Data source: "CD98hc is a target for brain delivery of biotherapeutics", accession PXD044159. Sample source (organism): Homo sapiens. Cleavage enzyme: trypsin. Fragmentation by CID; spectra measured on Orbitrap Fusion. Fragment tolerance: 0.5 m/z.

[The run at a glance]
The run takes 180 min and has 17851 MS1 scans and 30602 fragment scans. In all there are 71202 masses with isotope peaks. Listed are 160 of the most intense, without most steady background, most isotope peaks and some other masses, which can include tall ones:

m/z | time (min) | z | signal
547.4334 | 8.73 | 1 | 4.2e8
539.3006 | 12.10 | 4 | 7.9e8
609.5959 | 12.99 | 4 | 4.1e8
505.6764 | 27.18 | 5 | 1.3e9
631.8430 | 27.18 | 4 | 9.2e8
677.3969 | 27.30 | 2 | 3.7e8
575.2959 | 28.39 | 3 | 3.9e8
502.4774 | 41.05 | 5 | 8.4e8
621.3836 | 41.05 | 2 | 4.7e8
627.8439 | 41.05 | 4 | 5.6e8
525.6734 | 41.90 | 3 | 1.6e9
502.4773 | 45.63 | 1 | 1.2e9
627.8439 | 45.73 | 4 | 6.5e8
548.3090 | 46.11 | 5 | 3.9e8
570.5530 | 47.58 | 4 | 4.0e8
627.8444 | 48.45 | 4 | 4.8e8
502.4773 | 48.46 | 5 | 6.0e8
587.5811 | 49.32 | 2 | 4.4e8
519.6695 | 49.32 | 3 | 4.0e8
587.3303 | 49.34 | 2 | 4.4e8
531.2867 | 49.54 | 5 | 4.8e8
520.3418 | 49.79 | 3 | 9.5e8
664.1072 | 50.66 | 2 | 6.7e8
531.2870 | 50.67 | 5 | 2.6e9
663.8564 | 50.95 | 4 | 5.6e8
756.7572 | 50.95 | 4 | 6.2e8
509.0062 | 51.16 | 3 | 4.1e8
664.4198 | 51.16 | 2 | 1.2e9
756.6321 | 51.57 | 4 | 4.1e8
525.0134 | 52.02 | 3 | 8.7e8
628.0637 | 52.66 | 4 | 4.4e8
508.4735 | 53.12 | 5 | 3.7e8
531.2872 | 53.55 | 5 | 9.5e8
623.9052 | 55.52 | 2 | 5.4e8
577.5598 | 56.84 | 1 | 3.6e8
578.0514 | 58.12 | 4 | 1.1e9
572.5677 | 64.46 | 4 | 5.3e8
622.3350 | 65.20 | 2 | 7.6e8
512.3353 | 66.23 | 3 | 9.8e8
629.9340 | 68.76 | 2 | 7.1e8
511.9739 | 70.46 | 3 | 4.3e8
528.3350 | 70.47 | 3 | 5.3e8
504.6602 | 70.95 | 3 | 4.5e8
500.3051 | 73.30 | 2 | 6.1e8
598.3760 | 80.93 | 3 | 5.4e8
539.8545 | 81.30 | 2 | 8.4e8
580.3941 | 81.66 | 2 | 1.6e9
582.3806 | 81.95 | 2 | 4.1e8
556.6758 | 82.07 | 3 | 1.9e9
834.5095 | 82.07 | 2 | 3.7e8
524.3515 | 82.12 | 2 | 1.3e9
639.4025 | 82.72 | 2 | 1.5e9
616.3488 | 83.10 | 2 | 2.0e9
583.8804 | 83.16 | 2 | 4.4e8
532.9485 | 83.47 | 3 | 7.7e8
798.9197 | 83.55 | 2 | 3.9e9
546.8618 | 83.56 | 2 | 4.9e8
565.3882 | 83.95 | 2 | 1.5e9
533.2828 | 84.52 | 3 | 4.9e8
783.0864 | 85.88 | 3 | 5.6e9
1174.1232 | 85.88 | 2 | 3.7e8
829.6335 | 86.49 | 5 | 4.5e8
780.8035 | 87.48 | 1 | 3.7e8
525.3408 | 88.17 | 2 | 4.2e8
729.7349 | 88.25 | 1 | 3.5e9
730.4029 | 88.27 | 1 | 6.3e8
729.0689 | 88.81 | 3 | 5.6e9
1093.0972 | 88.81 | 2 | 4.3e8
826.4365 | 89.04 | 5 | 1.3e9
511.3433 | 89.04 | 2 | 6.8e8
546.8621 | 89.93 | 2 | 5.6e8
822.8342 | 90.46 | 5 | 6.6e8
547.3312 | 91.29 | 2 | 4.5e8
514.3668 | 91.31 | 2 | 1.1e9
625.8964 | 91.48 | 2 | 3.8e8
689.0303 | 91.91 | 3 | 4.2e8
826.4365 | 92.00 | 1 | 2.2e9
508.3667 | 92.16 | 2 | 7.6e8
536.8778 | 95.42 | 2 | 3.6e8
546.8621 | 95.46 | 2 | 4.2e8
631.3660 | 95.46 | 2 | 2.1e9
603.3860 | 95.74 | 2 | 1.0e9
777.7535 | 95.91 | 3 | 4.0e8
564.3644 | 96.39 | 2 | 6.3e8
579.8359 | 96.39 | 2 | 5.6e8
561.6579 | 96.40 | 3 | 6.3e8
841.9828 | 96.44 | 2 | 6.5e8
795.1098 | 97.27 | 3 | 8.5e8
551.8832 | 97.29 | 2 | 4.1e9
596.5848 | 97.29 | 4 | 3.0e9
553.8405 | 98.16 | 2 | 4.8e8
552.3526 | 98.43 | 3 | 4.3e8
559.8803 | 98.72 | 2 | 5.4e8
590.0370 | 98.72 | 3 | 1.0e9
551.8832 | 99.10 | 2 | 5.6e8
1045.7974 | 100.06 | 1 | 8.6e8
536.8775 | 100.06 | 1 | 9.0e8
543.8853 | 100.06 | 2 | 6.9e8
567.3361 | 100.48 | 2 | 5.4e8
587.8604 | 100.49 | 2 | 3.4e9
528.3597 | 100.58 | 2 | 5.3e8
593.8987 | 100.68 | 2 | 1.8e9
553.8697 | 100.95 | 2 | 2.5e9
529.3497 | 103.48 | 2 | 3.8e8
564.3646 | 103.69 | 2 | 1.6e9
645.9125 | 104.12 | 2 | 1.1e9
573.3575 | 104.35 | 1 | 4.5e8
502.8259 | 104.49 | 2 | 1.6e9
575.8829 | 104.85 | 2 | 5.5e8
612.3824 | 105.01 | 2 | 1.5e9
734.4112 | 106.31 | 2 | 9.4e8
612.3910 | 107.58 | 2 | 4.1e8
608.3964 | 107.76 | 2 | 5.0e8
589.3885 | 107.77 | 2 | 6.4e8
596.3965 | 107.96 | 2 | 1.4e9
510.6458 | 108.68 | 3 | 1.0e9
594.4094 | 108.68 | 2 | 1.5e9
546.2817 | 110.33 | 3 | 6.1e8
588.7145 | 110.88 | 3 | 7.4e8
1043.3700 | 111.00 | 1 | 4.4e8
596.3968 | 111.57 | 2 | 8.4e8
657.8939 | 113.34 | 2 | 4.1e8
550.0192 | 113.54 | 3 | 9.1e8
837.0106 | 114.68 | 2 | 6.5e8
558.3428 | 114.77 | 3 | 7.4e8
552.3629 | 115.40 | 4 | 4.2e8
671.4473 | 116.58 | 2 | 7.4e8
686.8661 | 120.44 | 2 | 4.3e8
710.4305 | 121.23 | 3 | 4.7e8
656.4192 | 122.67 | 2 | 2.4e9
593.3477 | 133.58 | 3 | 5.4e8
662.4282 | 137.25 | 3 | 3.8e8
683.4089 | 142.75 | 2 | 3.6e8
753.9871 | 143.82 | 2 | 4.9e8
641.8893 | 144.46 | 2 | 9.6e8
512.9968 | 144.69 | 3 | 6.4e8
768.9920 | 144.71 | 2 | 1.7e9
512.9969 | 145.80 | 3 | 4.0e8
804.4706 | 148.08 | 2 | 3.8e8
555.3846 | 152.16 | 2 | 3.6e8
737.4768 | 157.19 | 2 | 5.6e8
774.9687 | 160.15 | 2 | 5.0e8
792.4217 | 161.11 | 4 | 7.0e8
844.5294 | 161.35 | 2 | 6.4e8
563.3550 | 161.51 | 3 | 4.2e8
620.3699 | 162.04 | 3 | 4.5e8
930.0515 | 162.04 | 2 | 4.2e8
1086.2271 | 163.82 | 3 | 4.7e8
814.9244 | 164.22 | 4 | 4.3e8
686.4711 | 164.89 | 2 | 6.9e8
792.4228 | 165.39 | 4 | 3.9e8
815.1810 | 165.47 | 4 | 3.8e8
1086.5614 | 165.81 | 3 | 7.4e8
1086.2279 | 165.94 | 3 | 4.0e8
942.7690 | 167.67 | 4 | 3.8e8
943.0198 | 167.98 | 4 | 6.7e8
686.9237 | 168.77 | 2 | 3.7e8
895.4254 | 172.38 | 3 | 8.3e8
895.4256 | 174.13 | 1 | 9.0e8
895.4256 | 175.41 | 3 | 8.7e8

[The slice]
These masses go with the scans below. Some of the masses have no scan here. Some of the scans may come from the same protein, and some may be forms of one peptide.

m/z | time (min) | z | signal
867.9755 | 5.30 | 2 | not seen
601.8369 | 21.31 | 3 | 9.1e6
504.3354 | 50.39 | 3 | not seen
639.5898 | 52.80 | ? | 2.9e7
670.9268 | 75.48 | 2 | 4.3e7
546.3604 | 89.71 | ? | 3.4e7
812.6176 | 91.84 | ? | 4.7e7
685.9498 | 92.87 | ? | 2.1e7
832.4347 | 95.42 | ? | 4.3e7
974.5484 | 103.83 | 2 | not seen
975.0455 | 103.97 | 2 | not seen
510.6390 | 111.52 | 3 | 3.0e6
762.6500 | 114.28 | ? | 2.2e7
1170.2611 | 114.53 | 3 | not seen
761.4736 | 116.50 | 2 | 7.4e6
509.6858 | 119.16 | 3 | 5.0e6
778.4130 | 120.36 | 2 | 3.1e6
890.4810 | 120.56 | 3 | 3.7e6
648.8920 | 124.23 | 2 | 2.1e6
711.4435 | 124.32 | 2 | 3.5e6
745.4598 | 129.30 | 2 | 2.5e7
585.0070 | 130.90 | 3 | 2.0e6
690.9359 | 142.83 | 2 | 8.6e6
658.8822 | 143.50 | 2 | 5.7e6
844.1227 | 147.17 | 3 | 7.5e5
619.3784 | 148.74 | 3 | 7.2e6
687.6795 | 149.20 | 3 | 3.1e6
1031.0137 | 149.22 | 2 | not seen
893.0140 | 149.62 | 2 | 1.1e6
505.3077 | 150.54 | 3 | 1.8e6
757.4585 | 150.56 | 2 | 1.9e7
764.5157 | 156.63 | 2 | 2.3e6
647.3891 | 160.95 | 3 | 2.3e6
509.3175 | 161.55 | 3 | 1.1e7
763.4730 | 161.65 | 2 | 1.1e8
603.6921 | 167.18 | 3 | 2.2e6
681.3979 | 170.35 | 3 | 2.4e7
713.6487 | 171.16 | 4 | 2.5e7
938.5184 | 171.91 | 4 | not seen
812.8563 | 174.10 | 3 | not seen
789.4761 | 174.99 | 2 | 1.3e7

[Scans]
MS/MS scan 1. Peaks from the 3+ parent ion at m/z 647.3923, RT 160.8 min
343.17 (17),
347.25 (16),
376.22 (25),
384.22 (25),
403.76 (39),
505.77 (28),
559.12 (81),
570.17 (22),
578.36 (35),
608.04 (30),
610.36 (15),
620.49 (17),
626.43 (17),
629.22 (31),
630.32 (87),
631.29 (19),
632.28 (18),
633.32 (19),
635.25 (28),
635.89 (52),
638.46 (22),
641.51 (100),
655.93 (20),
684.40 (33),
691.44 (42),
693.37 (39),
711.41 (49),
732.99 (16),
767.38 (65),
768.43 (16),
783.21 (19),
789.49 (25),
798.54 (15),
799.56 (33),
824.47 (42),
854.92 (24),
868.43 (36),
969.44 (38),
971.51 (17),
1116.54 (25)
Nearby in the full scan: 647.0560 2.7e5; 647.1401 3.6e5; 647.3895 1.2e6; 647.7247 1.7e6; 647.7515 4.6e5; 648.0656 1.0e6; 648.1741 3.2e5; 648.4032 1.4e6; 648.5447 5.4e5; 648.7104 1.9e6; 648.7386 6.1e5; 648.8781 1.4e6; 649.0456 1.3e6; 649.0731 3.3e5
Best match: [TMT6plex]-LPVATIFTTHATLLGR (99%)
From: Glycogen [starch] synthase, muscle (GYS1, P13807)
Identified fragments:
343.17 b1
384.22 y7^2
559.12 y10^2 or y5
578.36 b9-H2O^2
610.36 b4
630.32 y6
631.29 y6 13C
641.51 precursor-H2O^3
655.93 b10^2
691.44 b11^2
693.37 b5-H2O
711.41 b5
732.99 b12-H2O^2
767.38 y7
768.43 y7 13C
789.49 b13-H2O^2
798.54 b13^2
799.56 y15^2
824.47 b6
854.92 b14^2
868.43 y8
969.44 y9
971.51 b7
1116.54 y10

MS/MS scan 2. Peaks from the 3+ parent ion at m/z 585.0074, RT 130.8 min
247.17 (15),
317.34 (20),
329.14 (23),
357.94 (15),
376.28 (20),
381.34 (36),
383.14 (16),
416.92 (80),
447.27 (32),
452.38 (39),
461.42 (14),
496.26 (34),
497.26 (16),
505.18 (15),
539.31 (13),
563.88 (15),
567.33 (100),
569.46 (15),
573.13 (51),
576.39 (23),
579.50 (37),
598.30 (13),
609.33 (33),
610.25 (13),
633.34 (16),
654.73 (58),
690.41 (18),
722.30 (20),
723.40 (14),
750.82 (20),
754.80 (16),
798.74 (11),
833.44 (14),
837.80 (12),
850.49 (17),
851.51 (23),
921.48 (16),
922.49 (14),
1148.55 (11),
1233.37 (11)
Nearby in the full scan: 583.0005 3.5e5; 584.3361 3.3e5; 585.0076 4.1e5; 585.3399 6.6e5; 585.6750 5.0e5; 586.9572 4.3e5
Best match: [TMT6plex]-GAFQQAAQILLHAR (99%)
From: Sushi, von Willebrand factor type A, EGF and pentraxin domain-containing protein 1 (SVEP1, Q4LDE5)
Identified fragments:
317.34 b4^2
381.34 b5^2
383.14 y3
416.92 y11^3 or b6^2
452.38 b7^2
461.42 y8^2
496.26 y4
505.18 b3
563.88 b9-H2O^2
573.13 b9^2
609.33 y5
610.25 y5 13C
633.34 b4
722.30 y6
754.80 b12^2
833.44 y7-NH3
850.49 y7
921.48 y8

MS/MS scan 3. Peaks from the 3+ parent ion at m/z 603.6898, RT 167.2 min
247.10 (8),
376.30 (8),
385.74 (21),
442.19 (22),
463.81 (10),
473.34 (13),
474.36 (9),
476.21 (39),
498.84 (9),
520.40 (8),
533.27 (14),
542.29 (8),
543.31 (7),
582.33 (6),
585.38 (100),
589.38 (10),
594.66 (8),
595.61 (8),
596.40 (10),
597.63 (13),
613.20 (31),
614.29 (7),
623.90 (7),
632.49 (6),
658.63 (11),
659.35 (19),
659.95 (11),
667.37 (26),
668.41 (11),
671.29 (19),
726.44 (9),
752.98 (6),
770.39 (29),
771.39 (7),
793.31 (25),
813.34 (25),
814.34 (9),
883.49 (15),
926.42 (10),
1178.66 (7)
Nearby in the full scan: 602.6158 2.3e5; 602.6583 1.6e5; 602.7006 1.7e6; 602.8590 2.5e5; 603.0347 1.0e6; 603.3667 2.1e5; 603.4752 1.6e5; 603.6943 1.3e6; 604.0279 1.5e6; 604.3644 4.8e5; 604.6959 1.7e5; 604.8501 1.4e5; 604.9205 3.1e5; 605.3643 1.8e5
Best match: [TMT6plex]-AGIEAVLLSLHPGFR (99%)
From: GDP-D-glucose phosphorylase 1 (GDPGP1, Q6ZNW5)
Identified fragments:
385.74 b6^2
442.19 b7^2
463.81 y8^2
476.21 y4
498.84 b8^2
520.40 y9^2
533.27 b9-H2O^2
542.29 b9^2
582.33 b4-H2O
596.40 y11-H2O^2
597.63 precursor-H2O^3
613.20 y5
614.29 y5 13C
667.37 b11^2
671.29 b5
726.44 y13^2 or y6
770.39 b6
771.39 b6 13C
813.34 y7
814.34 y7 13C
883.49 b7
926.42 y8
1178.66 b10-H2O

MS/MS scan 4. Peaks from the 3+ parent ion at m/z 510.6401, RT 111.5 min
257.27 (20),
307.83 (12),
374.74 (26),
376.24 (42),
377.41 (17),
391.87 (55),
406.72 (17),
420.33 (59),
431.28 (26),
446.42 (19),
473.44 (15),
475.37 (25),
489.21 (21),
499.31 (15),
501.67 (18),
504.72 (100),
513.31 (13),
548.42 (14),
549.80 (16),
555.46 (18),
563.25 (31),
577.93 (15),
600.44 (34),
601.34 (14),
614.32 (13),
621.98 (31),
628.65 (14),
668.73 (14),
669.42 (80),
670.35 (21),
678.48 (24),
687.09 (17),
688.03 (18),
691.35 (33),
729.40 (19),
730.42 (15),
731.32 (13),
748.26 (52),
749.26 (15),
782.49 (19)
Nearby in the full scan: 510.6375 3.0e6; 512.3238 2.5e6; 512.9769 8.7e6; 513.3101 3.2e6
Best match: [TMT6plex]-VLLNIGQQM[Oxidation]LR (99%)
From: High affinity cationic amino acid transporter 1 (SLC7A1, P30825)
Identified fragments:
374.74 y6^2
391.87 b5^2
420.33 b6^2
431.28 y7^2
475.37 b7-H2O^2
504.72 precursor-H2O^3
548.42 b8^2
555.46 b3
563.25 y4
621.98 b9^2
669.42 b4
670.35 b4 13C
678.48 b10^2
691.35 y5
748.26 y6
749.26 y6 13C
782.49 b5

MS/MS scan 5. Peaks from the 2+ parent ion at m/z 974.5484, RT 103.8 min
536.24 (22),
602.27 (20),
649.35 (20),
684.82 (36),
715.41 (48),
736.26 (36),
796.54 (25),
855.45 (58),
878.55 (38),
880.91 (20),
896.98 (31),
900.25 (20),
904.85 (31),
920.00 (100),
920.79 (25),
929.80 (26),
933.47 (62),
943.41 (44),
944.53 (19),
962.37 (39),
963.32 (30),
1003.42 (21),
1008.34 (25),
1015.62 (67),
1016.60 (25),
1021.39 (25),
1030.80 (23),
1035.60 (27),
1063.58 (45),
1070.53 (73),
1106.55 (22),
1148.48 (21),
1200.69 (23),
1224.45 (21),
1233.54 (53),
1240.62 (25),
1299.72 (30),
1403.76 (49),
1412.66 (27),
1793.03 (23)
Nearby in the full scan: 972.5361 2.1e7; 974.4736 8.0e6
Best match: [TMT6plex]-ALMGLYHGQVLC[Carbamidomethyl]K[TMT6plex] (99%)
From: Trifunctional enzyme subunit alpha, mitochondrial (HADHA, P40939)
Identified fragments:
536.24 y2
602.27 b4
649.35 y3
715.41 b5
878.55 b6
933.47 y6
1015.62 b7
1016.60 b7 13C
1070.53 y7
1200.69 b9
1233.54 y8
1299.72 b10
1403.76 y10
1412.66 b11

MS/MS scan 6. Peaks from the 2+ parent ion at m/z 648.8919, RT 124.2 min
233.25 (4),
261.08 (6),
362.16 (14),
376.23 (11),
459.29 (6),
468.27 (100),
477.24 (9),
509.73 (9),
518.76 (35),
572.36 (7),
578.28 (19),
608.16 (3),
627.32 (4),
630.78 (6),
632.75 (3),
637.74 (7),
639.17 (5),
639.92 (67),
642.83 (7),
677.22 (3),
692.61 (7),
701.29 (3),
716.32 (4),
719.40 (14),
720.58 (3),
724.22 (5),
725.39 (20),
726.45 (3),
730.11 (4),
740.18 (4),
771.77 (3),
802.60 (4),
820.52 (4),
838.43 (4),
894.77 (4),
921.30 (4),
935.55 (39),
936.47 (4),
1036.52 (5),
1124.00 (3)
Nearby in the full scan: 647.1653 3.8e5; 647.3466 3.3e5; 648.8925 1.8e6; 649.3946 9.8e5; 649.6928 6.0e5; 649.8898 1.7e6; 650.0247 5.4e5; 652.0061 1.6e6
Best match: FLTPLFTTK[TMT6plex] (99%)
From: Ammonium transporter Rh type A (RHAG, Q02094)
Identified fragments:
233.25 a2
261.08 b2
362.16 b3
376.23 y1
468.27 y6^2
477.24 y2
509.73 y7-H2O^2
518.76 y7^2
572.36 b5
578.28 y3
639.92 precursor-H2O^2
701.29 b6-H2O
719.40 b6
720.58 b6 13C
725.39 y4
726.45 y4 13C
838.43 y5
935.55 y6
936.47 y6 13C
1036.52 y7

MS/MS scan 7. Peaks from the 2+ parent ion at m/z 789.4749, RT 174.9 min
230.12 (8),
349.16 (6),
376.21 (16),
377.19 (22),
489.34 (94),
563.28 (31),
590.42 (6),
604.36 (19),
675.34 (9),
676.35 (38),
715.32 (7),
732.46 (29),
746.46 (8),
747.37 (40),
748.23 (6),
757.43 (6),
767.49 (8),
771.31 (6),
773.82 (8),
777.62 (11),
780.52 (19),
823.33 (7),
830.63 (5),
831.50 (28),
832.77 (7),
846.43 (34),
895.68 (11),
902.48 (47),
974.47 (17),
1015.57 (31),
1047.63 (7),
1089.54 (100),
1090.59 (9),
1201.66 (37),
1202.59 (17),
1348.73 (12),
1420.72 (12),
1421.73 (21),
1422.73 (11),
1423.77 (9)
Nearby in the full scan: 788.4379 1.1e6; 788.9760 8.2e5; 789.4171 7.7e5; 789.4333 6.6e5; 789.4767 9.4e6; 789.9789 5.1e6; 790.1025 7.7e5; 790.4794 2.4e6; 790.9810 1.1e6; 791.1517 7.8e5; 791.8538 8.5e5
Best match: [TMT6plex]-FWLAVQDLK[TMT6plex] (99%)
From: Regulator of G-protein signaling 6 (RGS6, P49758)
Identified fragments:
349.16 a1
376.21 y1
377.19 b1
489.34 y2
563.28 b2
604.36 y3
676.35 b3
715.32 y4-NH3
732.46 y4
747.37 b4
748.23 b4 13C
780.52 precursor-H2O^2
831.50 y5
846.43 b5
902.48 y6
974.47 b6
1015.57 y7
1089.54 b7
1090.59 b7 13C
1201.66 y8

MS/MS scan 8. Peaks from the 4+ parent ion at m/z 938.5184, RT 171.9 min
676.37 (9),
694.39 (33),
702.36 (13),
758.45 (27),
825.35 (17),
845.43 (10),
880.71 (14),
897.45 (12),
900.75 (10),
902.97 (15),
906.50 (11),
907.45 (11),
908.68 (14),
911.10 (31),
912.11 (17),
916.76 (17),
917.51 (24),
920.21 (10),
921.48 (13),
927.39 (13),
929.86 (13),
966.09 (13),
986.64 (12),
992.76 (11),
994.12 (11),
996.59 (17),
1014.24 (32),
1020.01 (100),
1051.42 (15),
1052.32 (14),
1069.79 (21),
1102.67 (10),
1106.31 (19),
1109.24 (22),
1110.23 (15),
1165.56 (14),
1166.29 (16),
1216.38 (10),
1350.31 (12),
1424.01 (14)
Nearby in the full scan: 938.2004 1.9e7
Best match: [TMT6plex]-IITHPNFNGN[Ammonia-loss]TLDNDIMLIK[TMT6plex]LSSPATLNSR (15%); or [TMT6plex]-IITHPNFN[Ammonia-loss]GNTLDNDIMLIK[TMT6plex]LSSPATLNSR (15%); or [TMT6plex]-IITHPN[Ammonia-loss]FNGNTLDNDIMLIK[TMT6plex]LSSPATLNSR (5%); or none of these (65%)
The fragments leave the site open.
From: Trypsin (P00761, Sus scrofa), a common contaminant, if the peptide is right
Identified fragments (top candidate):
676.37 b4-H2O
694.39 b4
758.45 y7 or y12^2
825.35 b13^2
845.43 y8
902.97 b20^3
996.59 b16^2
1020.01 y26^3
1051.42 y17^2
1109.24 y18^2
1165.56 y19^2
1216.38 y20^2
1350.31 y23^2
1424.01 y24^2

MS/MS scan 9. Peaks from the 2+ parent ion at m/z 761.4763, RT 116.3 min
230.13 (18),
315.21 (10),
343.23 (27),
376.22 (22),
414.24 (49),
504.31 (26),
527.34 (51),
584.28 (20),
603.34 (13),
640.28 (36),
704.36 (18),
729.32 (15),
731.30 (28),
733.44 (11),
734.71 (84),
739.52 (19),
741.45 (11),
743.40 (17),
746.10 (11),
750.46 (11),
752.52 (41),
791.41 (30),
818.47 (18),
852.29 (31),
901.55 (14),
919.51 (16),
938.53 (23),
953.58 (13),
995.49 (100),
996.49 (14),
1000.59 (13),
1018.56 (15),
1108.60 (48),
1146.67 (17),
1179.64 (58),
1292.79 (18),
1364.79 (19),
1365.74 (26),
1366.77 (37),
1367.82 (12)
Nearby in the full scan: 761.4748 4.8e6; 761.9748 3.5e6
Best match: [TMT6plex]-LAIGFSTVQK[TMT6plex] (99%)
From: Neurexin-1 (NRXN1, Q9ULB1)
Identified fragments:
315.21 a1
343.23 b1
376.22 y1
414.24 b2
504.31 y2
527.34 b3
584.28 b4
603.34 y3
704.36 y4
731.30 b5
752.52 precursor-H2O^2
791.41 y5
818.47 b6
901.55 b7-H2O
919.51 b7
938.53 y6
995.49 y7
996.49 y7 13C
1000.59 b8-H2O
1018.56 b8
1108.60 y8
1146.67 b9
1179.64 y9

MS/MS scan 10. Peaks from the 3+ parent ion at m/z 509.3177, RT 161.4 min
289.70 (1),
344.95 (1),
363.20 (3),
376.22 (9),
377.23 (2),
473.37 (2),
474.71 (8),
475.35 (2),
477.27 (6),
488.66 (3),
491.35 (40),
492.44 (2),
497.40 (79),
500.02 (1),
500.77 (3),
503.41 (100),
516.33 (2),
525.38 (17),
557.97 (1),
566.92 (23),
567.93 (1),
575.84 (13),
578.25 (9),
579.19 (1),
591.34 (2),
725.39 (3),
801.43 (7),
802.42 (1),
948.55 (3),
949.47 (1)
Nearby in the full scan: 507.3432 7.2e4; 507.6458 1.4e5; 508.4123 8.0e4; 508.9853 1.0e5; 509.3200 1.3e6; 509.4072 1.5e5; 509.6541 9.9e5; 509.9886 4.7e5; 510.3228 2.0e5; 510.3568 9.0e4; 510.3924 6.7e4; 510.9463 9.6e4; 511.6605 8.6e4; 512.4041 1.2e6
Compared with scan 6, this peptide measures about 229.16 Da heavier. The peaks in common include that scan's y1, y2, y3 and y4. Shifted by that mass: that scan's b3 to 591.34, b5 to 801.43, b6 to 948.55.
Best match: [TMT6plex]-FLTPLFTTK[TMT6plex] (99%)
From: Ammonium transporter Rh type A (RHAG, Q02094)
Identified fragments:
363.20 y4^2
376.22 y1
474.71 b6^2
477.27 y2
503.41 precursor-H2O^3
516.33 b7-H2O^2
525.38 b7^2
566.92 b8-H2O^2 or y8-NH3^2
575.84 b8^2 or y8^2
578.25 y3
579.19 y3 13C
591.34 b3
725.39 y4
801.43 b5
802.42 b5 13C
948.55 b6
949.47 b6 13C

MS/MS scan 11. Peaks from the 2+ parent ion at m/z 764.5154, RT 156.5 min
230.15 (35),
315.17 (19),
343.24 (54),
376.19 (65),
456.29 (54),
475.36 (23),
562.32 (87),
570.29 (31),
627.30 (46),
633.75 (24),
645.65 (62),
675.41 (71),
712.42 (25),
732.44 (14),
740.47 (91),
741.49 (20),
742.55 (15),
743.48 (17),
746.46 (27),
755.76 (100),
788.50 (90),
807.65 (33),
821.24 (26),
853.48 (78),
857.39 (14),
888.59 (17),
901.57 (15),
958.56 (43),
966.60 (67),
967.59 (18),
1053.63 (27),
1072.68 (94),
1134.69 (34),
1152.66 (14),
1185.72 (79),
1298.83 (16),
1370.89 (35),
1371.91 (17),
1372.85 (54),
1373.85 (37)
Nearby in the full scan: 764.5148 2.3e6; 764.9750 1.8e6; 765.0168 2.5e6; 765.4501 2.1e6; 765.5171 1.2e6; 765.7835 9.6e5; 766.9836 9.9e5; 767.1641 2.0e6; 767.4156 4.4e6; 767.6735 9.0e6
Best match: [TMT6plex]-IINGIIISVK[TMT6plex] (99%)
From: Voltage-gated hydrogen channel 1 (HVCN1, Q96D96)
Identified fragments:
315.17 a1
343.24 b1
376.19 y1
456.29 b2
475.36 y2
562.32 y3
570.29 b3
627.30 b4
675.41 y4
712.42 a5
740.47 b5
741.49 b5 13C
755.76 precursor-H2O^2
788.50 y5
853.48 b6
901.57 y6
958.56 y7
966.60 b7
967.59 b7 13C
1053.63 b8
1072.68 y8
1134.69 b9-H2O
1152.66 b9
1185.72 y9

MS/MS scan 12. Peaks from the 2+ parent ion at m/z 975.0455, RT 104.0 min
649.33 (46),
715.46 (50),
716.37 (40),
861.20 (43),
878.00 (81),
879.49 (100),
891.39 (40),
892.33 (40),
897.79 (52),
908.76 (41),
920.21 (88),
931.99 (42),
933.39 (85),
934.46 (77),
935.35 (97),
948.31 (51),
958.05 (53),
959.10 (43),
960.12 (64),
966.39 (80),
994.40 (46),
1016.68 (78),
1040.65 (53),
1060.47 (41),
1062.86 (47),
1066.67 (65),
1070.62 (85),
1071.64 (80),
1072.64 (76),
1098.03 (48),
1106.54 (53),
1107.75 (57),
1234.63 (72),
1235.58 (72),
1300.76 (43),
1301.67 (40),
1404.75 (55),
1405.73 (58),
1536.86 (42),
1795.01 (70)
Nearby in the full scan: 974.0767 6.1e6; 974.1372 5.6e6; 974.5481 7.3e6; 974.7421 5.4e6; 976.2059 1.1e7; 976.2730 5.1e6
Best match: none found

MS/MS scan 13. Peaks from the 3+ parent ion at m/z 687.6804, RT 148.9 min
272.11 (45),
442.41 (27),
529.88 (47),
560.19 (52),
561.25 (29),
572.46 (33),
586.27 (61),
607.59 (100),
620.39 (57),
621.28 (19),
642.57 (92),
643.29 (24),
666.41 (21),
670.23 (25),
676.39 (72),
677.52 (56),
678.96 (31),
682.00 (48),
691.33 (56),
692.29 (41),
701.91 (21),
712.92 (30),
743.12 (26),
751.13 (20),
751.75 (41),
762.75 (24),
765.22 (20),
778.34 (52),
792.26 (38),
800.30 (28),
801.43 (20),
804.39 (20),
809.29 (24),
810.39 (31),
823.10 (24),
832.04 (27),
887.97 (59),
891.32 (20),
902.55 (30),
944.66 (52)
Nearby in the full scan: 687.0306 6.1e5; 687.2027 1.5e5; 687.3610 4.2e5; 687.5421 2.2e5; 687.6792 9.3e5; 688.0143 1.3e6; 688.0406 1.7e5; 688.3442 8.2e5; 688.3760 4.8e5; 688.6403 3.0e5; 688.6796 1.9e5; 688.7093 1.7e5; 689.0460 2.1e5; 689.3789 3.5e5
Best match: [TMT6plex]-LYFFTQGGNLMC[Carbamidomethyl]QPR (90%)
From: DCC-interacting protein 13-beta (APPL2, Q8NEU8)
Identified fragments:
272.11 y2
560.19 y4
572.46 b8^2
620.39 b9-H2O^2
682.00 precursor-H2O^3
691.33 y5
751.75 b11^2
778.34 y13^2
800.30 b4
804.39 y6

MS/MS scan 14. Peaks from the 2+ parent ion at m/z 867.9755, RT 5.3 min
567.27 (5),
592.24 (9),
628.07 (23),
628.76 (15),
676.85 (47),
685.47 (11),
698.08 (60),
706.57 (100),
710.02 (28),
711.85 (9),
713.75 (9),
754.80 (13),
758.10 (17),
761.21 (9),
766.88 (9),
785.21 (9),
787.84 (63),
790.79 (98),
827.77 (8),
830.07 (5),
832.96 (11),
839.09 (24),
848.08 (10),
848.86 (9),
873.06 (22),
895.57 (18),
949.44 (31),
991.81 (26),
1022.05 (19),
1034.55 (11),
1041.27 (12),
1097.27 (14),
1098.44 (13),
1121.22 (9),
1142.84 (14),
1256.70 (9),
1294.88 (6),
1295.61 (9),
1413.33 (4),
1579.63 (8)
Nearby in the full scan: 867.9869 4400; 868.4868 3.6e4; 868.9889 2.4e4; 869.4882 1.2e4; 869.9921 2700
Best match: no peptide assigned

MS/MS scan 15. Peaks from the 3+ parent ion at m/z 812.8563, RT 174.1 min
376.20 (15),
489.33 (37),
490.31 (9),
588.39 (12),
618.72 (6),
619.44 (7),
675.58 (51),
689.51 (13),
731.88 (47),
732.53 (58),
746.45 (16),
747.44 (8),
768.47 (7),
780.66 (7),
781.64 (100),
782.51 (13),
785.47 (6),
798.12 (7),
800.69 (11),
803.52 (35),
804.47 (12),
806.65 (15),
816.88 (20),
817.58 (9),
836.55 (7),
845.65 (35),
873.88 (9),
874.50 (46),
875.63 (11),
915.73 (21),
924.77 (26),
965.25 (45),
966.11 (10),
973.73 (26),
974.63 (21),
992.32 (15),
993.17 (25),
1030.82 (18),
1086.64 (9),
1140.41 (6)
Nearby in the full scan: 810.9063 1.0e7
Best match: [TMT6plex]-DLK[TMT6plex]PPNLLLVAGGTVLK[TMT6plex] isolated at M+1 (85%); or none of these (15%)
From: Mitogen-activated protein kinase kinase kinase 7 (MAP3K7, O43318)
Identified fragments:
376.20 y1
489.33 y2
490.31 y2 13C
588.39 y3
618.72 b7^2
675.58 b8^2
689.51 y4
731.88 b9^2
746.45 y5
747.44 y5 13C
781.64 b10^2
785.47 y6-H2O
803.52 y6
804.47 y6 13C
806.65 precursor-H2O^3
816.88 b11^2
836.55 b12-H2O^2
845.65 b12^2
873.88 b13^2
874.50 y7
875.63 y7 13C
915.73 b14-H2O^2
924.77 b14^2
965.25 b15-H2O^2
973.73 y8
1030.82 b16^2
1086.64 y9

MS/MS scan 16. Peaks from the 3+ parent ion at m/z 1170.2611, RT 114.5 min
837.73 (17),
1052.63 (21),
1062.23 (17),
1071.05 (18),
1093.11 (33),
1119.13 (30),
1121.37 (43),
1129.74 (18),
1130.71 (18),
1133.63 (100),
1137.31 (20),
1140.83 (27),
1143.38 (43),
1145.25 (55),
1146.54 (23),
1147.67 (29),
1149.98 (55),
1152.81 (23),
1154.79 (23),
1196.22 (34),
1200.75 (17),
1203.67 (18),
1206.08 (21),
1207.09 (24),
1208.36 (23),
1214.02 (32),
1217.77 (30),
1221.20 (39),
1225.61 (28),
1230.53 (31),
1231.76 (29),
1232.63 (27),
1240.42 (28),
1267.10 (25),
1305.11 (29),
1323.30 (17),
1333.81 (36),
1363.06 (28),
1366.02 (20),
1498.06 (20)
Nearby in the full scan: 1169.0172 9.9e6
Best match: none found

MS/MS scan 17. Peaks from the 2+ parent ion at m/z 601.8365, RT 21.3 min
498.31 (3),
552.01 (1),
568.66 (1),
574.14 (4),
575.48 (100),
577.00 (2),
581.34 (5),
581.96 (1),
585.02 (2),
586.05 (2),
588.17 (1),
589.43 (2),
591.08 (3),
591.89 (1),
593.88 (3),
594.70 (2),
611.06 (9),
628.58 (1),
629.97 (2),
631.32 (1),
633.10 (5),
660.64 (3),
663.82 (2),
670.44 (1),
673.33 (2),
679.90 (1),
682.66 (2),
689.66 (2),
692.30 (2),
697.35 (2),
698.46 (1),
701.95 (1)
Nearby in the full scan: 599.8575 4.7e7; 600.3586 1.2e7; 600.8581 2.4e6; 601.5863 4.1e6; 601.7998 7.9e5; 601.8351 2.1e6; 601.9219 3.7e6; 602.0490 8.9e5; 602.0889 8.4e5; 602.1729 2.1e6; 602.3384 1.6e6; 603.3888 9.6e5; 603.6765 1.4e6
Best match: unidentified

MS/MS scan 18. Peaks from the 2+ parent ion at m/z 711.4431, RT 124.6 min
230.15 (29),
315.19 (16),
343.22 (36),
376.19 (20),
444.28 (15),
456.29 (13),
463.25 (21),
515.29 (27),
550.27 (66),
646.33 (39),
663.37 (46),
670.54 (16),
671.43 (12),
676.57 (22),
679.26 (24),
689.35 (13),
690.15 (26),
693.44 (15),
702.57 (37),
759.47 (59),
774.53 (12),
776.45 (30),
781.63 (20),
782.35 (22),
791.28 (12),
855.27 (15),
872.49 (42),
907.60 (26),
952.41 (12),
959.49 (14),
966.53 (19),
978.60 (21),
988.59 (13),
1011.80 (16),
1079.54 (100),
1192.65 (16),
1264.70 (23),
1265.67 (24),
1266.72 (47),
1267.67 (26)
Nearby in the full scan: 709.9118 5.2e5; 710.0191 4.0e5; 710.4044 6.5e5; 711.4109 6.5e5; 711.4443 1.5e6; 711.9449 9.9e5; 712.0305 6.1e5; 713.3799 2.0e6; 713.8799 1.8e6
Best match: [TMT6plex]-LTAMLISSK[TMT6plex] (99%)
From: Phosphatidylinositol 4-kinase alpha (PI4KA, P42356)
Identified fragments:
315.19 a1
343.22 b1
376.19 y1
444.28 b2
463.25 y2
515.29 b3
550.27 y3
646.33 b4
663.37 y4
702.57 precursor-H2O^2
759.47 b5
776.45 y5
872.49 b6
907.60 y6
959.49 b7
978.60 y7
1079.54 y8

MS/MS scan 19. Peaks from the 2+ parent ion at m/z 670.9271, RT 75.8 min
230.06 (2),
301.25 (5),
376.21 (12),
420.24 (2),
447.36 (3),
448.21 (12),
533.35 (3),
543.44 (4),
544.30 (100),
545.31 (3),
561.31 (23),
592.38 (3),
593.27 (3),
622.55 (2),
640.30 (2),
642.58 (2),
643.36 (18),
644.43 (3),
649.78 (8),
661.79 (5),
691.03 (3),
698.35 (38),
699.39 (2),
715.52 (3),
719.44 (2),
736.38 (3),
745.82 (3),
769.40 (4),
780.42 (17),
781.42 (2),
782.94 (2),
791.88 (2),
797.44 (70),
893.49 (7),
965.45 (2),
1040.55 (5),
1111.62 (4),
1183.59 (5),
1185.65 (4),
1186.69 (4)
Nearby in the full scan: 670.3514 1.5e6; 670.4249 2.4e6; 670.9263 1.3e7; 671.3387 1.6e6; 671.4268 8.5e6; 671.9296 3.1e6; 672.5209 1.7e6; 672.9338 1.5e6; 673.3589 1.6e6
Best match: [TMT6plex]-AFLHVPAK[TMT6plex] (99%)
From: Nidogen-1 (NID1, P14543)
Identified fragments:
301.25 b1
376.21 y1
420.24 a2
448.21 b2
533.35 a3
543.44 b3-H2O
544.30 y3
545.31 y3 13C
561.31 b3
643.36 y4
644.43 y4 13C
661.79 precursor-H2O^2
698.35 b4
699.39 b4 13C
769.40 a5
780.42 y5
781.42 y5 13C
797.44 b5
893.49 y6
965.45 b7
1040.55 y7

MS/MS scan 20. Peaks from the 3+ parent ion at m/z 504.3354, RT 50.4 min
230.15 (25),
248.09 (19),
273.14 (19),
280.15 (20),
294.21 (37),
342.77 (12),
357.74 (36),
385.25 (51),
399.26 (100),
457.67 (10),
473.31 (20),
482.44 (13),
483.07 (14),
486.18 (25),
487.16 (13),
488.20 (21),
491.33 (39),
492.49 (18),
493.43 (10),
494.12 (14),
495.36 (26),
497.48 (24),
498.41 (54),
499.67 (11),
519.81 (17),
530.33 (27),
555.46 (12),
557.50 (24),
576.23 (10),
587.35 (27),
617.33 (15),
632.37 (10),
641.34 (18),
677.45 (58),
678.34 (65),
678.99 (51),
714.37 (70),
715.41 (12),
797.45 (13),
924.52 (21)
Best match: [TMT6plex]-K[TMT6plex]PLPSGPK[TMT6plex] (99%)
From: TBC domain-containing protein kinase-like protein (TBCK, Q8TEA7)
Identified fragments:
294.21 b1^2
342.77 b2^2
357.74 y5^2
399.26 b3^2
473.31 y2
482.44 b5-H2O^2
491.33 b5^2
498.41 precursor-H2O^3
519.81 b6^2
530.33 y3
587.35 b1
617.33 y4
714.37 y5
715.41 y5 13C
797.45 b3
924.52 y7

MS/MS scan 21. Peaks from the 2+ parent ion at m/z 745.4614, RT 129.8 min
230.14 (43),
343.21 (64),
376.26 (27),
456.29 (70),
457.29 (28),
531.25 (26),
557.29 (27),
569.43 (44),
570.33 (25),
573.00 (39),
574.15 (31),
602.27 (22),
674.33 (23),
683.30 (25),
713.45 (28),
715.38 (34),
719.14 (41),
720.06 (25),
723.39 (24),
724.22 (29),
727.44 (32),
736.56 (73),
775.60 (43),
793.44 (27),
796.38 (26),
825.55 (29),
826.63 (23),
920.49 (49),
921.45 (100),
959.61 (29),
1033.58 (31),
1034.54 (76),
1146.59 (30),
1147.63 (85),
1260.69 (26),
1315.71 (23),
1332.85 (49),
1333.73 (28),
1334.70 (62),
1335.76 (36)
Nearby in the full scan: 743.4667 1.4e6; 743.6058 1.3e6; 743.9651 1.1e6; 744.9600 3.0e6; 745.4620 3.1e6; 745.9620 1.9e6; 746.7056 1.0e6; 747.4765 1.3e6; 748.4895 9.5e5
Best match: [TMT6plex]-MGLALTALNK[TMT6plex] (80%); or none of these (20%)
From: Small glutamine-rich tetratricopeptide repeat-containing protein beta (SGTB, Q96EQ0), if the peptide is right
Identified fragments:
376.26 y1
531.25 b3
602.27 b4
674.33 y4
715.38 b5
736.56 precursor-H2O^2
775.60 y5
959.61 y7

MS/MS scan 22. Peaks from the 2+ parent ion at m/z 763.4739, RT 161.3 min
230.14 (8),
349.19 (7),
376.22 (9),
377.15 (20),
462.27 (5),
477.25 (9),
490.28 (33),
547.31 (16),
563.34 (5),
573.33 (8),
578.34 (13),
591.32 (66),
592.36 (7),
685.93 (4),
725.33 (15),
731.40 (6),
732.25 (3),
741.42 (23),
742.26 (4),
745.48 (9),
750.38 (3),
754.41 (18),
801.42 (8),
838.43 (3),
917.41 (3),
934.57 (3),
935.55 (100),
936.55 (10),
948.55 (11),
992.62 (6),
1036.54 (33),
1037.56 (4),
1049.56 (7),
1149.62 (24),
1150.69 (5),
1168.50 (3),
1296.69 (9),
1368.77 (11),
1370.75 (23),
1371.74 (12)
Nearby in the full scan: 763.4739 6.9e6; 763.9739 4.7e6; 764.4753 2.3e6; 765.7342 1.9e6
Same neutral mass as scan 10, in a different charge state and at about the same time. Shared peaks include scan 10's b3, b5, b6, y1, y2, y3 and y4.
Best match: [TMT6plex]-FLTPLFTTK[TMT6plex] (99%)
From: Ammonium transporter Rh type A (RHAG, Q02094)
Identified fragments:
349.19 a1
376.22 y1
377.15 b1
462.27 a2
477.25 y2
490.28 b2
563.34 a3
573.33 b3-H2O
578.34 y3
591.32 b3
592.36 b3 13C
725.33 y4
754.41 precursor-H2O^2
801.42 b5
838.43 y5
917.41 y6-H2O
935.55 y6
936.55 y6 13C
948.55 b6
1036.54 y7
1037.56 y7 13C
1049.56 b7
1149.62 y8

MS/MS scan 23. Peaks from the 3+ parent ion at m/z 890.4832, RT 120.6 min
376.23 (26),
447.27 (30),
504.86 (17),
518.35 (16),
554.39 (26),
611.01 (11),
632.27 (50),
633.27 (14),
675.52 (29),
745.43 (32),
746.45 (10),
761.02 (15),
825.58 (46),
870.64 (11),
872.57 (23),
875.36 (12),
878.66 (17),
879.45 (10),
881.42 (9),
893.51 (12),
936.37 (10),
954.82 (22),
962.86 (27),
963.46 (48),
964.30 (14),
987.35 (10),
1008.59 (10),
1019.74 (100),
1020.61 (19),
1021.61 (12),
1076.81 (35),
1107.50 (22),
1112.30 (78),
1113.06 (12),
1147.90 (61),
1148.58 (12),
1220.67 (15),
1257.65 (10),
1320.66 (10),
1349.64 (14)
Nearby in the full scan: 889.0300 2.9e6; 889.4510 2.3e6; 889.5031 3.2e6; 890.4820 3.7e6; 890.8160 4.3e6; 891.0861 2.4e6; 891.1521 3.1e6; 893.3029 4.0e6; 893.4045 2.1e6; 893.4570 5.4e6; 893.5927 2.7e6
Best match: [TMT6plex]-LGEHNIDVLEGNEQFINAAK[TMT6plex] (99%)
From: Trypsin (P00761, Sus scrofa), a common contaminant
Identified fragments:
376.23 y1
447.27 y2
504.86 b7^2
518.35 y3
554.39 b8^2
611.01 b9^2
632.27 y4
633.27 y4 13C
675.52 b10^2
745.43 y5
746.45 y5 13C
761.02 b12^2
825.58 b13^2
893.51 b6
963.46 b15^2
1008.59 b7
1019.74 b16^2
1020.61 y7
1021.61 y7 13C
1076.81 b17^2
1107.50 b8
1112.30 b18^2
1147.90 b19^2
1220.67 b9
1320.66 y10
1349.64 b10

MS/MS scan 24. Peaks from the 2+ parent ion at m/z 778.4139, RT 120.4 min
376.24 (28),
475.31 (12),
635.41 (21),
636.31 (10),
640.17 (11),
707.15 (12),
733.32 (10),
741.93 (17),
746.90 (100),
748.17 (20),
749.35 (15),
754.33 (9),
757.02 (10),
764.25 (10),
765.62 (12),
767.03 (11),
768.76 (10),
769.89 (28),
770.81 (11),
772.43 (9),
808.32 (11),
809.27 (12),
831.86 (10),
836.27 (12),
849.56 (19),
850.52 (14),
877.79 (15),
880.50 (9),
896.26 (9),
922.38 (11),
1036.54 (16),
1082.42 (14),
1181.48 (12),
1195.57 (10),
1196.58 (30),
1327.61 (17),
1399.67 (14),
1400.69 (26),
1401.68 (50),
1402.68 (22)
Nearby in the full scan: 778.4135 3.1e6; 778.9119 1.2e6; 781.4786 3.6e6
Best match: [TMT6plex]-MC[Carbamidomethyl]WTLC[Carbamidomethyl]VK[TMT6plex] (99%)
From: Switch-associated protein 70 (SWAP70, Q9UH65)
Identified fragments:
376.24 y1
475.31 y2
635.41 y3
636.31 y3 13C
707.15 b3
808.32 b4
849.56 y5
1195.57 y7

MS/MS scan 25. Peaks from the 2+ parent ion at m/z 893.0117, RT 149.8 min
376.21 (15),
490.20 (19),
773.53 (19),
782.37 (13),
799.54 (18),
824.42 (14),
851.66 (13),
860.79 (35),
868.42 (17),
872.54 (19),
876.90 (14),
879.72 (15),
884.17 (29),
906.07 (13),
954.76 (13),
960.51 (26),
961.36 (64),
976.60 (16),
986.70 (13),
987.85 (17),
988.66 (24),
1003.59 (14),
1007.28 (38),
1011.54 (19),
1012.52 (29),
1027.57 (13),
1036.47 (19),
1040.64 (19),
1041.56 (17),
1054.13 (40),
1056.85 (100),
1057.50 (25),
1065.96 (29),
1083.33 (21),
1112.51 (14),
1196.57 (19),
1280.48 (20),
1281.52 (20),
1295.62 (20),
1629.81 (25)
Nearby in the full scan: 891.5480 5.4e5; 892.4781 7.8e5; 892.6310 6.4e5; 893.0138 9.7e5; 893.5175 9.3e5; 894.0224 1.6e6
Best match: [TMT6plex]-FQNYMVALVNK[TMT6plex] (99%)
From: Autophagy-related protein 9A (ATG9A, Q7Z3C6)
Identified fragments:
376.21 y1
490.20 y2
773.53 y5
782.37 b4
872.54 y6
884.17 precursor-H2O^2
1003.59 y7
1012.52 b6
1083.33 b7
1196.57 b8
1280.48 y9
1281.52 y9 13C
1295.62 b9

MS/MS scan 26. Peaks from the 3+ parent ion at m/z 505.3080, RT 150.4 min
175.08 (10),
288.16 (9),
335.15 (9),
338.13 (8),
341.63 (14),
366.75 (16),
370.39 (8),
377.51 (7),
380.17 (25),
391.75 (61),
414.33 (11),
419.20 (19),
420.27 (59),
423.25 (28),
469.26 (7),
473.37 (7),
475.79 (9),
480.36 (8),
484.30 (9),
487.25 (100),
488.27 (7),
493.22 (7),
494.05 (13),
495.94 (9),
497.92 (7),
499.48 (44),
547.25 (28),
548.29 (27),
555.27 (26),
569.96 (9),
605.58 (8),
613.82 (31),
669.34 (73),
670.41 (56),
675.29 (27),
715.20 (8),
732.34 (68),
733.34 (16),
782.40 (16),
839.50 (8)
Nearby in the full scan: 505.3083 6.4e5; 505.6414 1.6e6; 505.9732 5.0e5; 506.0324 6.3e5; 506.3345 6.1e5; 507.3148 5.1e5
Compared with scan 4, the neutral mass is about 16.00 Da lighter. The peaks in common include that scan's b3, b4, b5, b5^2 and b6^2. Shifted by that mass, divided by the ion's charge: that scan's b9^2 to 613.82, y4 to 547.25, y5 to 675.29, y6 to 732.34, y6^2 to 366.75.
Best match: [TMT6plex]-VLLNIGQQMLR (99%)
From: High affinity cationic amino acid transporter 1 (SLC7A1, P30825)
Identified fragments:
175.08 y1
288.16 y2
335.15 b4^2
338.13 y5^2
366.75 y6^2
391.75 b5^2
414.33 a2 or y7-H2O^2
419.20 y3
420.27 b6^2
423.25 y7^2
480.36 y8^2
484.30 b7^2
499.48 precursor-H2O^3
547.25 y4
555.27 b3
613.82 b9^2
669.34 b4
675.29 y5
732.34 y6
733.34 y6 13C
782.40 b5
839.50 b6

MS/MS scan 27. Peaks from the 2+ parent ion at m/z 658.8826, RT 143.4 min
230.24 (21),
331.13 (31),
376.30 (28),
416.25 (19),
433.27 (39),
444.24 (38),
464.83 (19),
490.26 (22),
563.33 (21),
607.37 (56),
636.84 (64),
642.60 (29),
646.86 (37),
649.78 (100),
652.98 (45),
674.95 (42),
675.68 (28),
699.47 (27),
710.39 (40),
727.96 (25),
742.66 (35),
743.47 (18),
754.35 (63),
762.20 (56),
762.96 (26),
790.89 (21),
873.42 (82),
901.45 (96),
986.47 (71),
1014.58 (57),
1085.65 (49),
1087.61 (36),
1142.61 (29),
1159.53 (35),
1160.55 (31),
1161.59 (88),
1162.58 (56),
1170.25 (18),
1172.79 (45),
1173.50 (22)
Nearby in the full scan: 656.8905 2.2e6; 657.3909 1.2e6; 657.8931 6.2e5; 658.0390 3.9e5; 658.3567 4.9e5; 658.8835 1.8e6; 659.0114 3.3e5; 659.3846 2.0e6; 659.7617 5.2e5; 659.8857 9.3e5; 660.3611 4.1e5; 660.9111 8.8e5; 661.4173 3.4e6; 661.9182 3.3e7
Best match: [TMT6plex]-TLYFFIAGR (99%)
From: Glycogen [starch] synthase, muscle (GYS1, P13807)
Identified fragments:
331.13 b1
416.25 y4 or a2
444.24 b2
563.33 y5
607.37 b3
649.78 precursor-H2O^2
710.39 y6
754.35 b4
873.42 y7
901.45 b5
986.47 y8
1014.58 b6
1085.65 b7
1142.61 b8

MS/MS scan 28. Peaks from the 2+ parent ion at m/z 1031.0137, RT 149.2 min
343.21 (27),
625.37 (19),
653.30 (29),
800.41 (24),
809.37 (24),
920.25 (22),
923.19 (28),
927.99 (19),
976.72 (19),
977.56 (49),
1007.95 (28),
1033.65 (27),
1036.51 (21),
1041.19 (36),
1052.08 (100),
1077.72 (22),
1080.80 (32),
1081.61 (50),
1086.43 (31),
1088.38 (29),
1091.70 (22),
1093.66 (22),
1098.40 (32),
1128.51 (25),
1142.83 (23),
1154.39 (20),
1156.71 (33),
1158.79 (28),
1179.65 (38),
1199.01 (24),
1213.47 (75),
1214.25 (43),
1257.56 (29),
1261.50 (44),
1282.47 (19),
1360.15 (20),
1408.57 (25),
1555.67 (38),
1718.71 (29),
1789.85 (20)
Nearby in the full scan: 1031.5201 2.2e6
Best match: [TMT6plex]-LYFFTQGGNLMC[Carbamidomethyl]QPR (99%)
From: DCC-interacting protein 13-beta (APPL2, Q8NEU8)
Identified fragments:
343.21 b1
625.37 a3
653.30 b3
800.41 b4
1086.43 b7
1257.56 b9
1261.50 y11
1408.57 y12
1555.67 y13
1718.71 y14
1789.85 b13

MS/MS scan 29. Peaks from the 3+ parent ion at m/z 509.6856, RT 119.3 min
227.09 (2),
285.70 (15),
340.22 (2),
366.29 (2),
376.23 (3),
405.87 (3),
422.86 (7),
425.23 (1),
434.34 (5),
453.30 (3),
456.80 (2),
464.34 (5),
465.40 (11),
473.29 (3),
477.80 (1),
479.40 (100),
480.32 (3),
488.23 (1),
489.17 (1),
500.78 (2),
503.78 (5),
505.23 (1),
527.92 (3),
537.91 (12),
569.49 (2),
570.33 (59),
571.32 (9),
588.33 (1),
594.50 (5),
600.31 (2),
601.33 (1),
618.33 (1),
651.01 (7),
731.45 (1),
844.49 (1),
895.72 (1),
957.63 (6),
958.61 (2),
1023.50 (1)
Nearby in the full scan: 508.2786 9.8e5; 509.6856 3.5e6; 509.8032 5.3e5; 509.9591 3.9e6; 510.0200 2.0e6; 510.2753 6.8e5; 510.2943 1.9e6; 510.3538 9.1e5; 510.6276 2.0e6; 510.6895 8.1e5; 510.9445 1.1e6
Best match: ILLLFK[TMT6plex]PPK[TMT6plex] (99%)
From: Band 3 anion transport protein (SLC4A1, P02730)
Identified fragments:
285.70 y3^2
340.22 b3
376.23 y1
434.34 y7^3
453.30 b4
464.34 y4^2
473.29 y2
479.40 b6^2
503.78 precursor-H2O^3
527.92 b7^2
537.91 y5^2
570.33 y3
571.32 y3 13C
594.50 y6^2
600.31 b5
601.33 b5 13C
651.01 y7^2
957.63 b6
958.61 b6 13C

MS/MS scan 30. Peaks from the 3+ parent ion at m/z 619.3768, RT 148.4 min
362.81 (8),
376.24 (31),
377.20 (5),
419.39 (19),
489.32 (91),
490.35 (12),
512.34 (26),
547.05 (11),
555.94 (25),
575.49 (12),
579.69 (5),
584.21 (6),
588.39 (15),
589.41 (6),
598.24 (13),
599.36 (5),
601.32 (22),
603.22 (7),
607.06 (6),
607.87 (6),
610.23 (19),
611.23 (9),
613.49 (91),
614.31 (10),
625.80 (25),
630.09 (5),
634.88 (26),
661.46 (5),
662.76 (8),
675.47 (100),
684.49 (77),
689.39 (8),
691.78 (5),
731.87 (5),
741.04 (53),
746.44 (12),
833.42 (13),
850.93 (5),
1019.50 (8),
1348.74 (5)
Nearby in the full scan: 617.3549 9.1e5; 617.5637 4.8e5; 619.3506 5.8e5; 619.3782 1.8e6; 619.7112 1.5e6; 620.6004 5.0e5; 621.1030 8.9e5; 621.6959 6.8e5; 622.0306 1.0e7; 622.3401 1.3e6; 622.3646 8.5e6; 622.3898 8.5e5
Best match: [TMT6plex]-FPHLLWSGTVLK[TMT6plex] (99%)
From: Phosphatidylinositol 4-kinase alpha (PI4KA, P42356)
Identified fragments:
362.81 b4^2
376.24 y1
377.20 b1
419.39 b5^2
489.32 y2
490.35 y2 13C
512.34 b6^2
547.05 b7-H2O^2
555.94 b7^2
575.49 b8-H2O^2
584.21 b8^2
588.39 y3
589.41 y3 13C
613.49 precursor-H2O^3
625.80 b9-H2O^2
634.88 b9^2
675.47 b10-H2O^2
684.49 b10^2
689.39 y4
691.78 y10^2
741.04 b11^2
746.44 y5
833.42 y6
1019.50 y7

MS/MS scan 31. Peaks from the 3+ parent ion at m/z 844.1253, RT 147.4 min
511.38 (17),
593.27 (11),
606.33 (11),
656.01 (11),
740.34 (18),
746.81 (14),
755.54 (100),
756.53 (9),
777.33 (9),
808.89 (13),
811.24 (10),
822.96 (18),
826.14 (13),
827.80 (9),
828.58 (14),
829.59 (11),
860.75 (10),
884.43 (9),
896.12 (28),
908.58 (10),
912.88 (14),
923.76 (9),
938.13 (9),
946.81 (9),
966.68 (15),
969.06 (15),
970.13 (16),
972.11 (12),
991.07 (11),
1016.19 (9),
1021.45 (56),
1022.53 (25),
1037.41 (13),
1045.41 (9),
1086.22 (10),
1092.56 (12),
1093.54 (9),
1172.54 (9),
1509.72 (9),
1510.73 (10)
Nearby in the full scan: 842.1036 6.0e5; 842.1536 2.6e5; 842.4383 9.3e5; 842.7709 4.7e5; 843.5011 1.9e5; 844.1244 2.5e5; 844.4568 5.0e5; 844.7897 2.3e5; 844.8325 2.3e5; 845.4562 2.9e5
Best match: [TMT6plex]-FVYAGSNSGVVQAPLAFC[Carbamidomethyl]GK[TMT6plex] (90%)
From: Semaphorin-4D (SEMA4D, Q92854)
Identified fragments:
511.38 y7^2
593.27 y3
606.33 b10^2
656.01 b11^2
740.34 y4
755.54 b13^2
811.24 y5
860.75 b15^2
896.12 b16^2
946.81 y17^2
1021.45 y7
1022.53 y7 13C
1037.41 b8-H2O
1092.56 y8
1093.54 y8 13C
1509.72 b13
1510.73 b13 13C

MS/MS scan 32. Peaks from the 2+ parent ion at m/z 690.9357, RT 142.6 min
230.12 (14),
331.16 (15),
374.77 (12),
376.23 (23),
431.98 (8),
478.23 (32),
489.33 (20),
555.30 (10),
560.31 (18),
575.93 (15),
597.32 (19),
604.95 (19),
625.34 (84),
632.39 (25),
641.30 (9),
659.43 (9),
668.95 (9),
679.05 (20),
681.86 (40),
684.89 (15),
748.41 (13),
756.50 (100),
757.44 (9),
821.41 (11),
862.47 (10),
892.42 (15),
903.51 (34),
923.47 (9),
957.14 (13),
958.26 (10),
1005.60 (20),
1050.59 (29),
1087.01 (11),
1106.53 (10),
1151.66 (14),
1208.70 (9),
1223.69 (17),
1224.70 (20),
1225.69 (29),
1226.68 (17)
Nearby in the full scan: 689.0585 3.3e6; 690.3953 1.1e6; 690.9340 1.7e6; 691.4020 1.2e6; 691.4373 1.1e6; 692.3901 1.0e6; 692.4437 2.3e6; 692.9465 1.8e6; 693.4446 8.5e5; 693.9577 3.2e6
Best match: [TMT6plex]-TFFPVALK[TMT6plex] (99%)
From: Zinc finger C2HC domain-containing protein 1A (ZC2HC1A, Q96GY0)
Identified fragments:
331.16 b1
376.23 y1
478.23 b2
489.33 y2
560.31 y3
597.32 a3
625.34 b3
659.43 y4
681.86 precursor-H2O^2
756.50 y5
757.44 y5 13C
821.41 b5
892.42 b6
903.51 y6
1005.60 b7
1050.59 y7

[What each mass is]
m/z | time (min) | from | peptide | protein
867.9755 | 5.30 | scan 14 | no label | -
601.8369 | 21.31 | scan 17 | no label | -
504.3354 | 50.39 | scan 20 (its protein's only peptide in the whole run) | [TMT6plex]-K[TMT6plex]PLPSGPK[TMT6plex] | TBCK (rests on one peptide)
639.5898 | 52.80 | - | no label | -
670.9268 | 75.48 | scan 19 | [TMT6plex]-AFLHVPAK[TMT6plex] | NID1
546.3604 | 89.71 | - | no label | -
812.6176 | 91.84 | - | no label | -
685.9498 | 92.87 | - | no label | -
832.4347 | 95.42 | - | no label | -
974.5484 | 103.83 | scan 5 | [TMT6plex]-ALMGLYHGQVLC[Carbamidomethyl]K[TMT6plex] | HADHA
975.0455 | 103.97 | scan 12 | no label | -
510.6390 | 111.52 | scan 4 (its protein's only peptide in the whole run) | [TMT6plex]-VLLNIGQQM[Oxidation]LR | SLC7A1 (rests on one peptide)
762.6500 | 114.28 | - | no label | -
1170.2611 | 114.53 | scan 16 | no label | -
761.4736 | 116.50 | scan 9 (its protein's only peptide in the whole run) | [TMT6plex]-LAIGFSTVQK[TMT6plex] | NRXN1 (rests on one peptide)
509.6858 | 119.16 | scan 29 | ILLLFK[TMT6plex]PPK[TMT6plex] | SLC4A1
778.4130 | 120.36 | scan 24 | [TMT6plex]-MC[Carbamidomethyl]WTLC[Carbamidomethyl]VK[TMT6plex] | SWAP70
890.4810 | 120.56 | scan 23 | [TMT6plex]-LGEHNIDVLEGNEQFINAAK[TMT6plex] | Trypsin (P00761) of Sus scrofa, a contaminant
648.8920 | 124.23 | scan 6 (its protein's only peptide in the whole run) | FLTPLFTTK[TMT6plex] | RHAG (rests on one peptide)
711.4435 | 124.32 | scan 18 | [TMT6plex]-LTAMLISSK[TMT6plex] | PI4KA
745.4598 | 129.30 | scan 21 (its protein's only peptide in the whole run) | [TMT6plex]-MGLALTALNK[TMT6plex] (uncertain) | SGTB, if the peptide is right (rests on one peptide)
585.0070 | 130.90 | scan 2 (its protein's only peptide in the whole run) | [TMT6plex]-GAFQQAAQILLHAR | SVEP1 (rests on one peptide)
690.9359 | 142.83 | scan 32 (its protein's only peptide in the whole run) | [TMT6plex]-TFFPVALK[TMT6plex] | ZC2HC1A (rests on one peptide)
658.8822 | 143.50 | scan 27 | [TMT6plex]-TLYFFIAGR | GYS1
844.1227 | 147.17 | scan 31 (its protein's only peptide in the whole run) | [TMT6plex]-FVYAGSNSGVVQAPLAFC[Carbamidomethyl]GK[TMT6plex] | SEMA4D (rests on one peptide)
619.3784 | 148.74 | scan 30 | [TMT6plex]-FPHLLWSGTVLK[TMT6plex] | PI4KA
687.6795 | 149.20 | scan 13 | [TMT6plex]-LYFFTQGGNLMC[Carbamidomethyl]QPR | APPL2
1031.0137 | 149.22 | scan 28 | [TMT6plex]-LYFFTQGGNLMC[Carbamidomethyl]QPR | APPL2
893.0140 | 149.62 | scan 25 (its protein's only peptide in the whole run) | [TMT6plex]-FQNYMVALVNK[TMT6plex] | ATG9A (rests on one peptide)
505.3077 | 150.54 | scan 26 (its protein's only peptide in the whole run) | [TMT6plex]-VLLNIGQQMLR | SLC7A1 (rests on one peptide)
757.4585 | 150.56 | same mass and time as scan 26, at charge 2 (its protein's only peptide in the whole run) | [TMT6plex]-VLLNIGQQMLR | SLC7A1 (rests on one peptide)
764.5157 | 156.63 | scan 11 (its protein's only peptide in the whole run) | [TMT6plex]-IINGIIISVK[TMT6plex] | HVCN1 (rests on one peptide)
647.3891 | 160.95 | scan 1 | [TMT6plex]-LPVATIFTTHATLLGR | GYS1
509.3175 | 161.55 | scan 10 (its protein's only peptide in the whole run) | [TMT6plex]-FLTPLFTTK[TMT6plex] | RHAG (rests on one peptide)
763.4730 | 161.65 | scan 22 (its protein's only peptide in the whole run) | [TMT6plex]-FLTPLFTTK[TMT6plex] | RHAG (rests on one peptide)
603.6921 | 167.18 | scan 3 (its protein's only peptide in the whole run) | [TMT6plex]-AGIEAVLLSLHPGFR | GDPGP1 (rests on one peptide)
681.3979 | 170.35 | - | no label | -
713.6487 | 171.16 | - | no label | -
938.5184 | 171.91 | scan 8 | [TMT6plex]-IITHPNFNGN[Ammonia-loss]TLDNDIMLIK[TMT6plex]LSSPATLNSR (only a guess) | Trypsin (P00761) of Sus scrofa, a contaminant, if the peptide is right
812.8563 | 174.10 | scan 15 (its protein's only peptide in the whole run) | [TMT6plex]-DLK[TMT6plex]PPNLLLVAGGTVLK[TMT6plex] isolated at M+1 | MAP3K7 (rests on one peptide)
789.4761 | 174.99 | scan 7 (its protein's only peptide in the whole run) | [TMT6plex]-FWLAVQDLK[TMT6plex] | RGS6 (rests on one peptide)

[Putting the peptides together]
- Scans 1 and 27: 2 peptides of Glycogen [starch] synthase, muscle (GYS1, P13807). These scans cover residues 196-211 and 323-331 of its 737 residues.
- Scans 18 and 30: 2 peptides of Phosphatidylinositol 4-kinase alpha (PI4KA, P42356). These scans cover residues 997-1008 and 1196-1204 of its 2102 residues.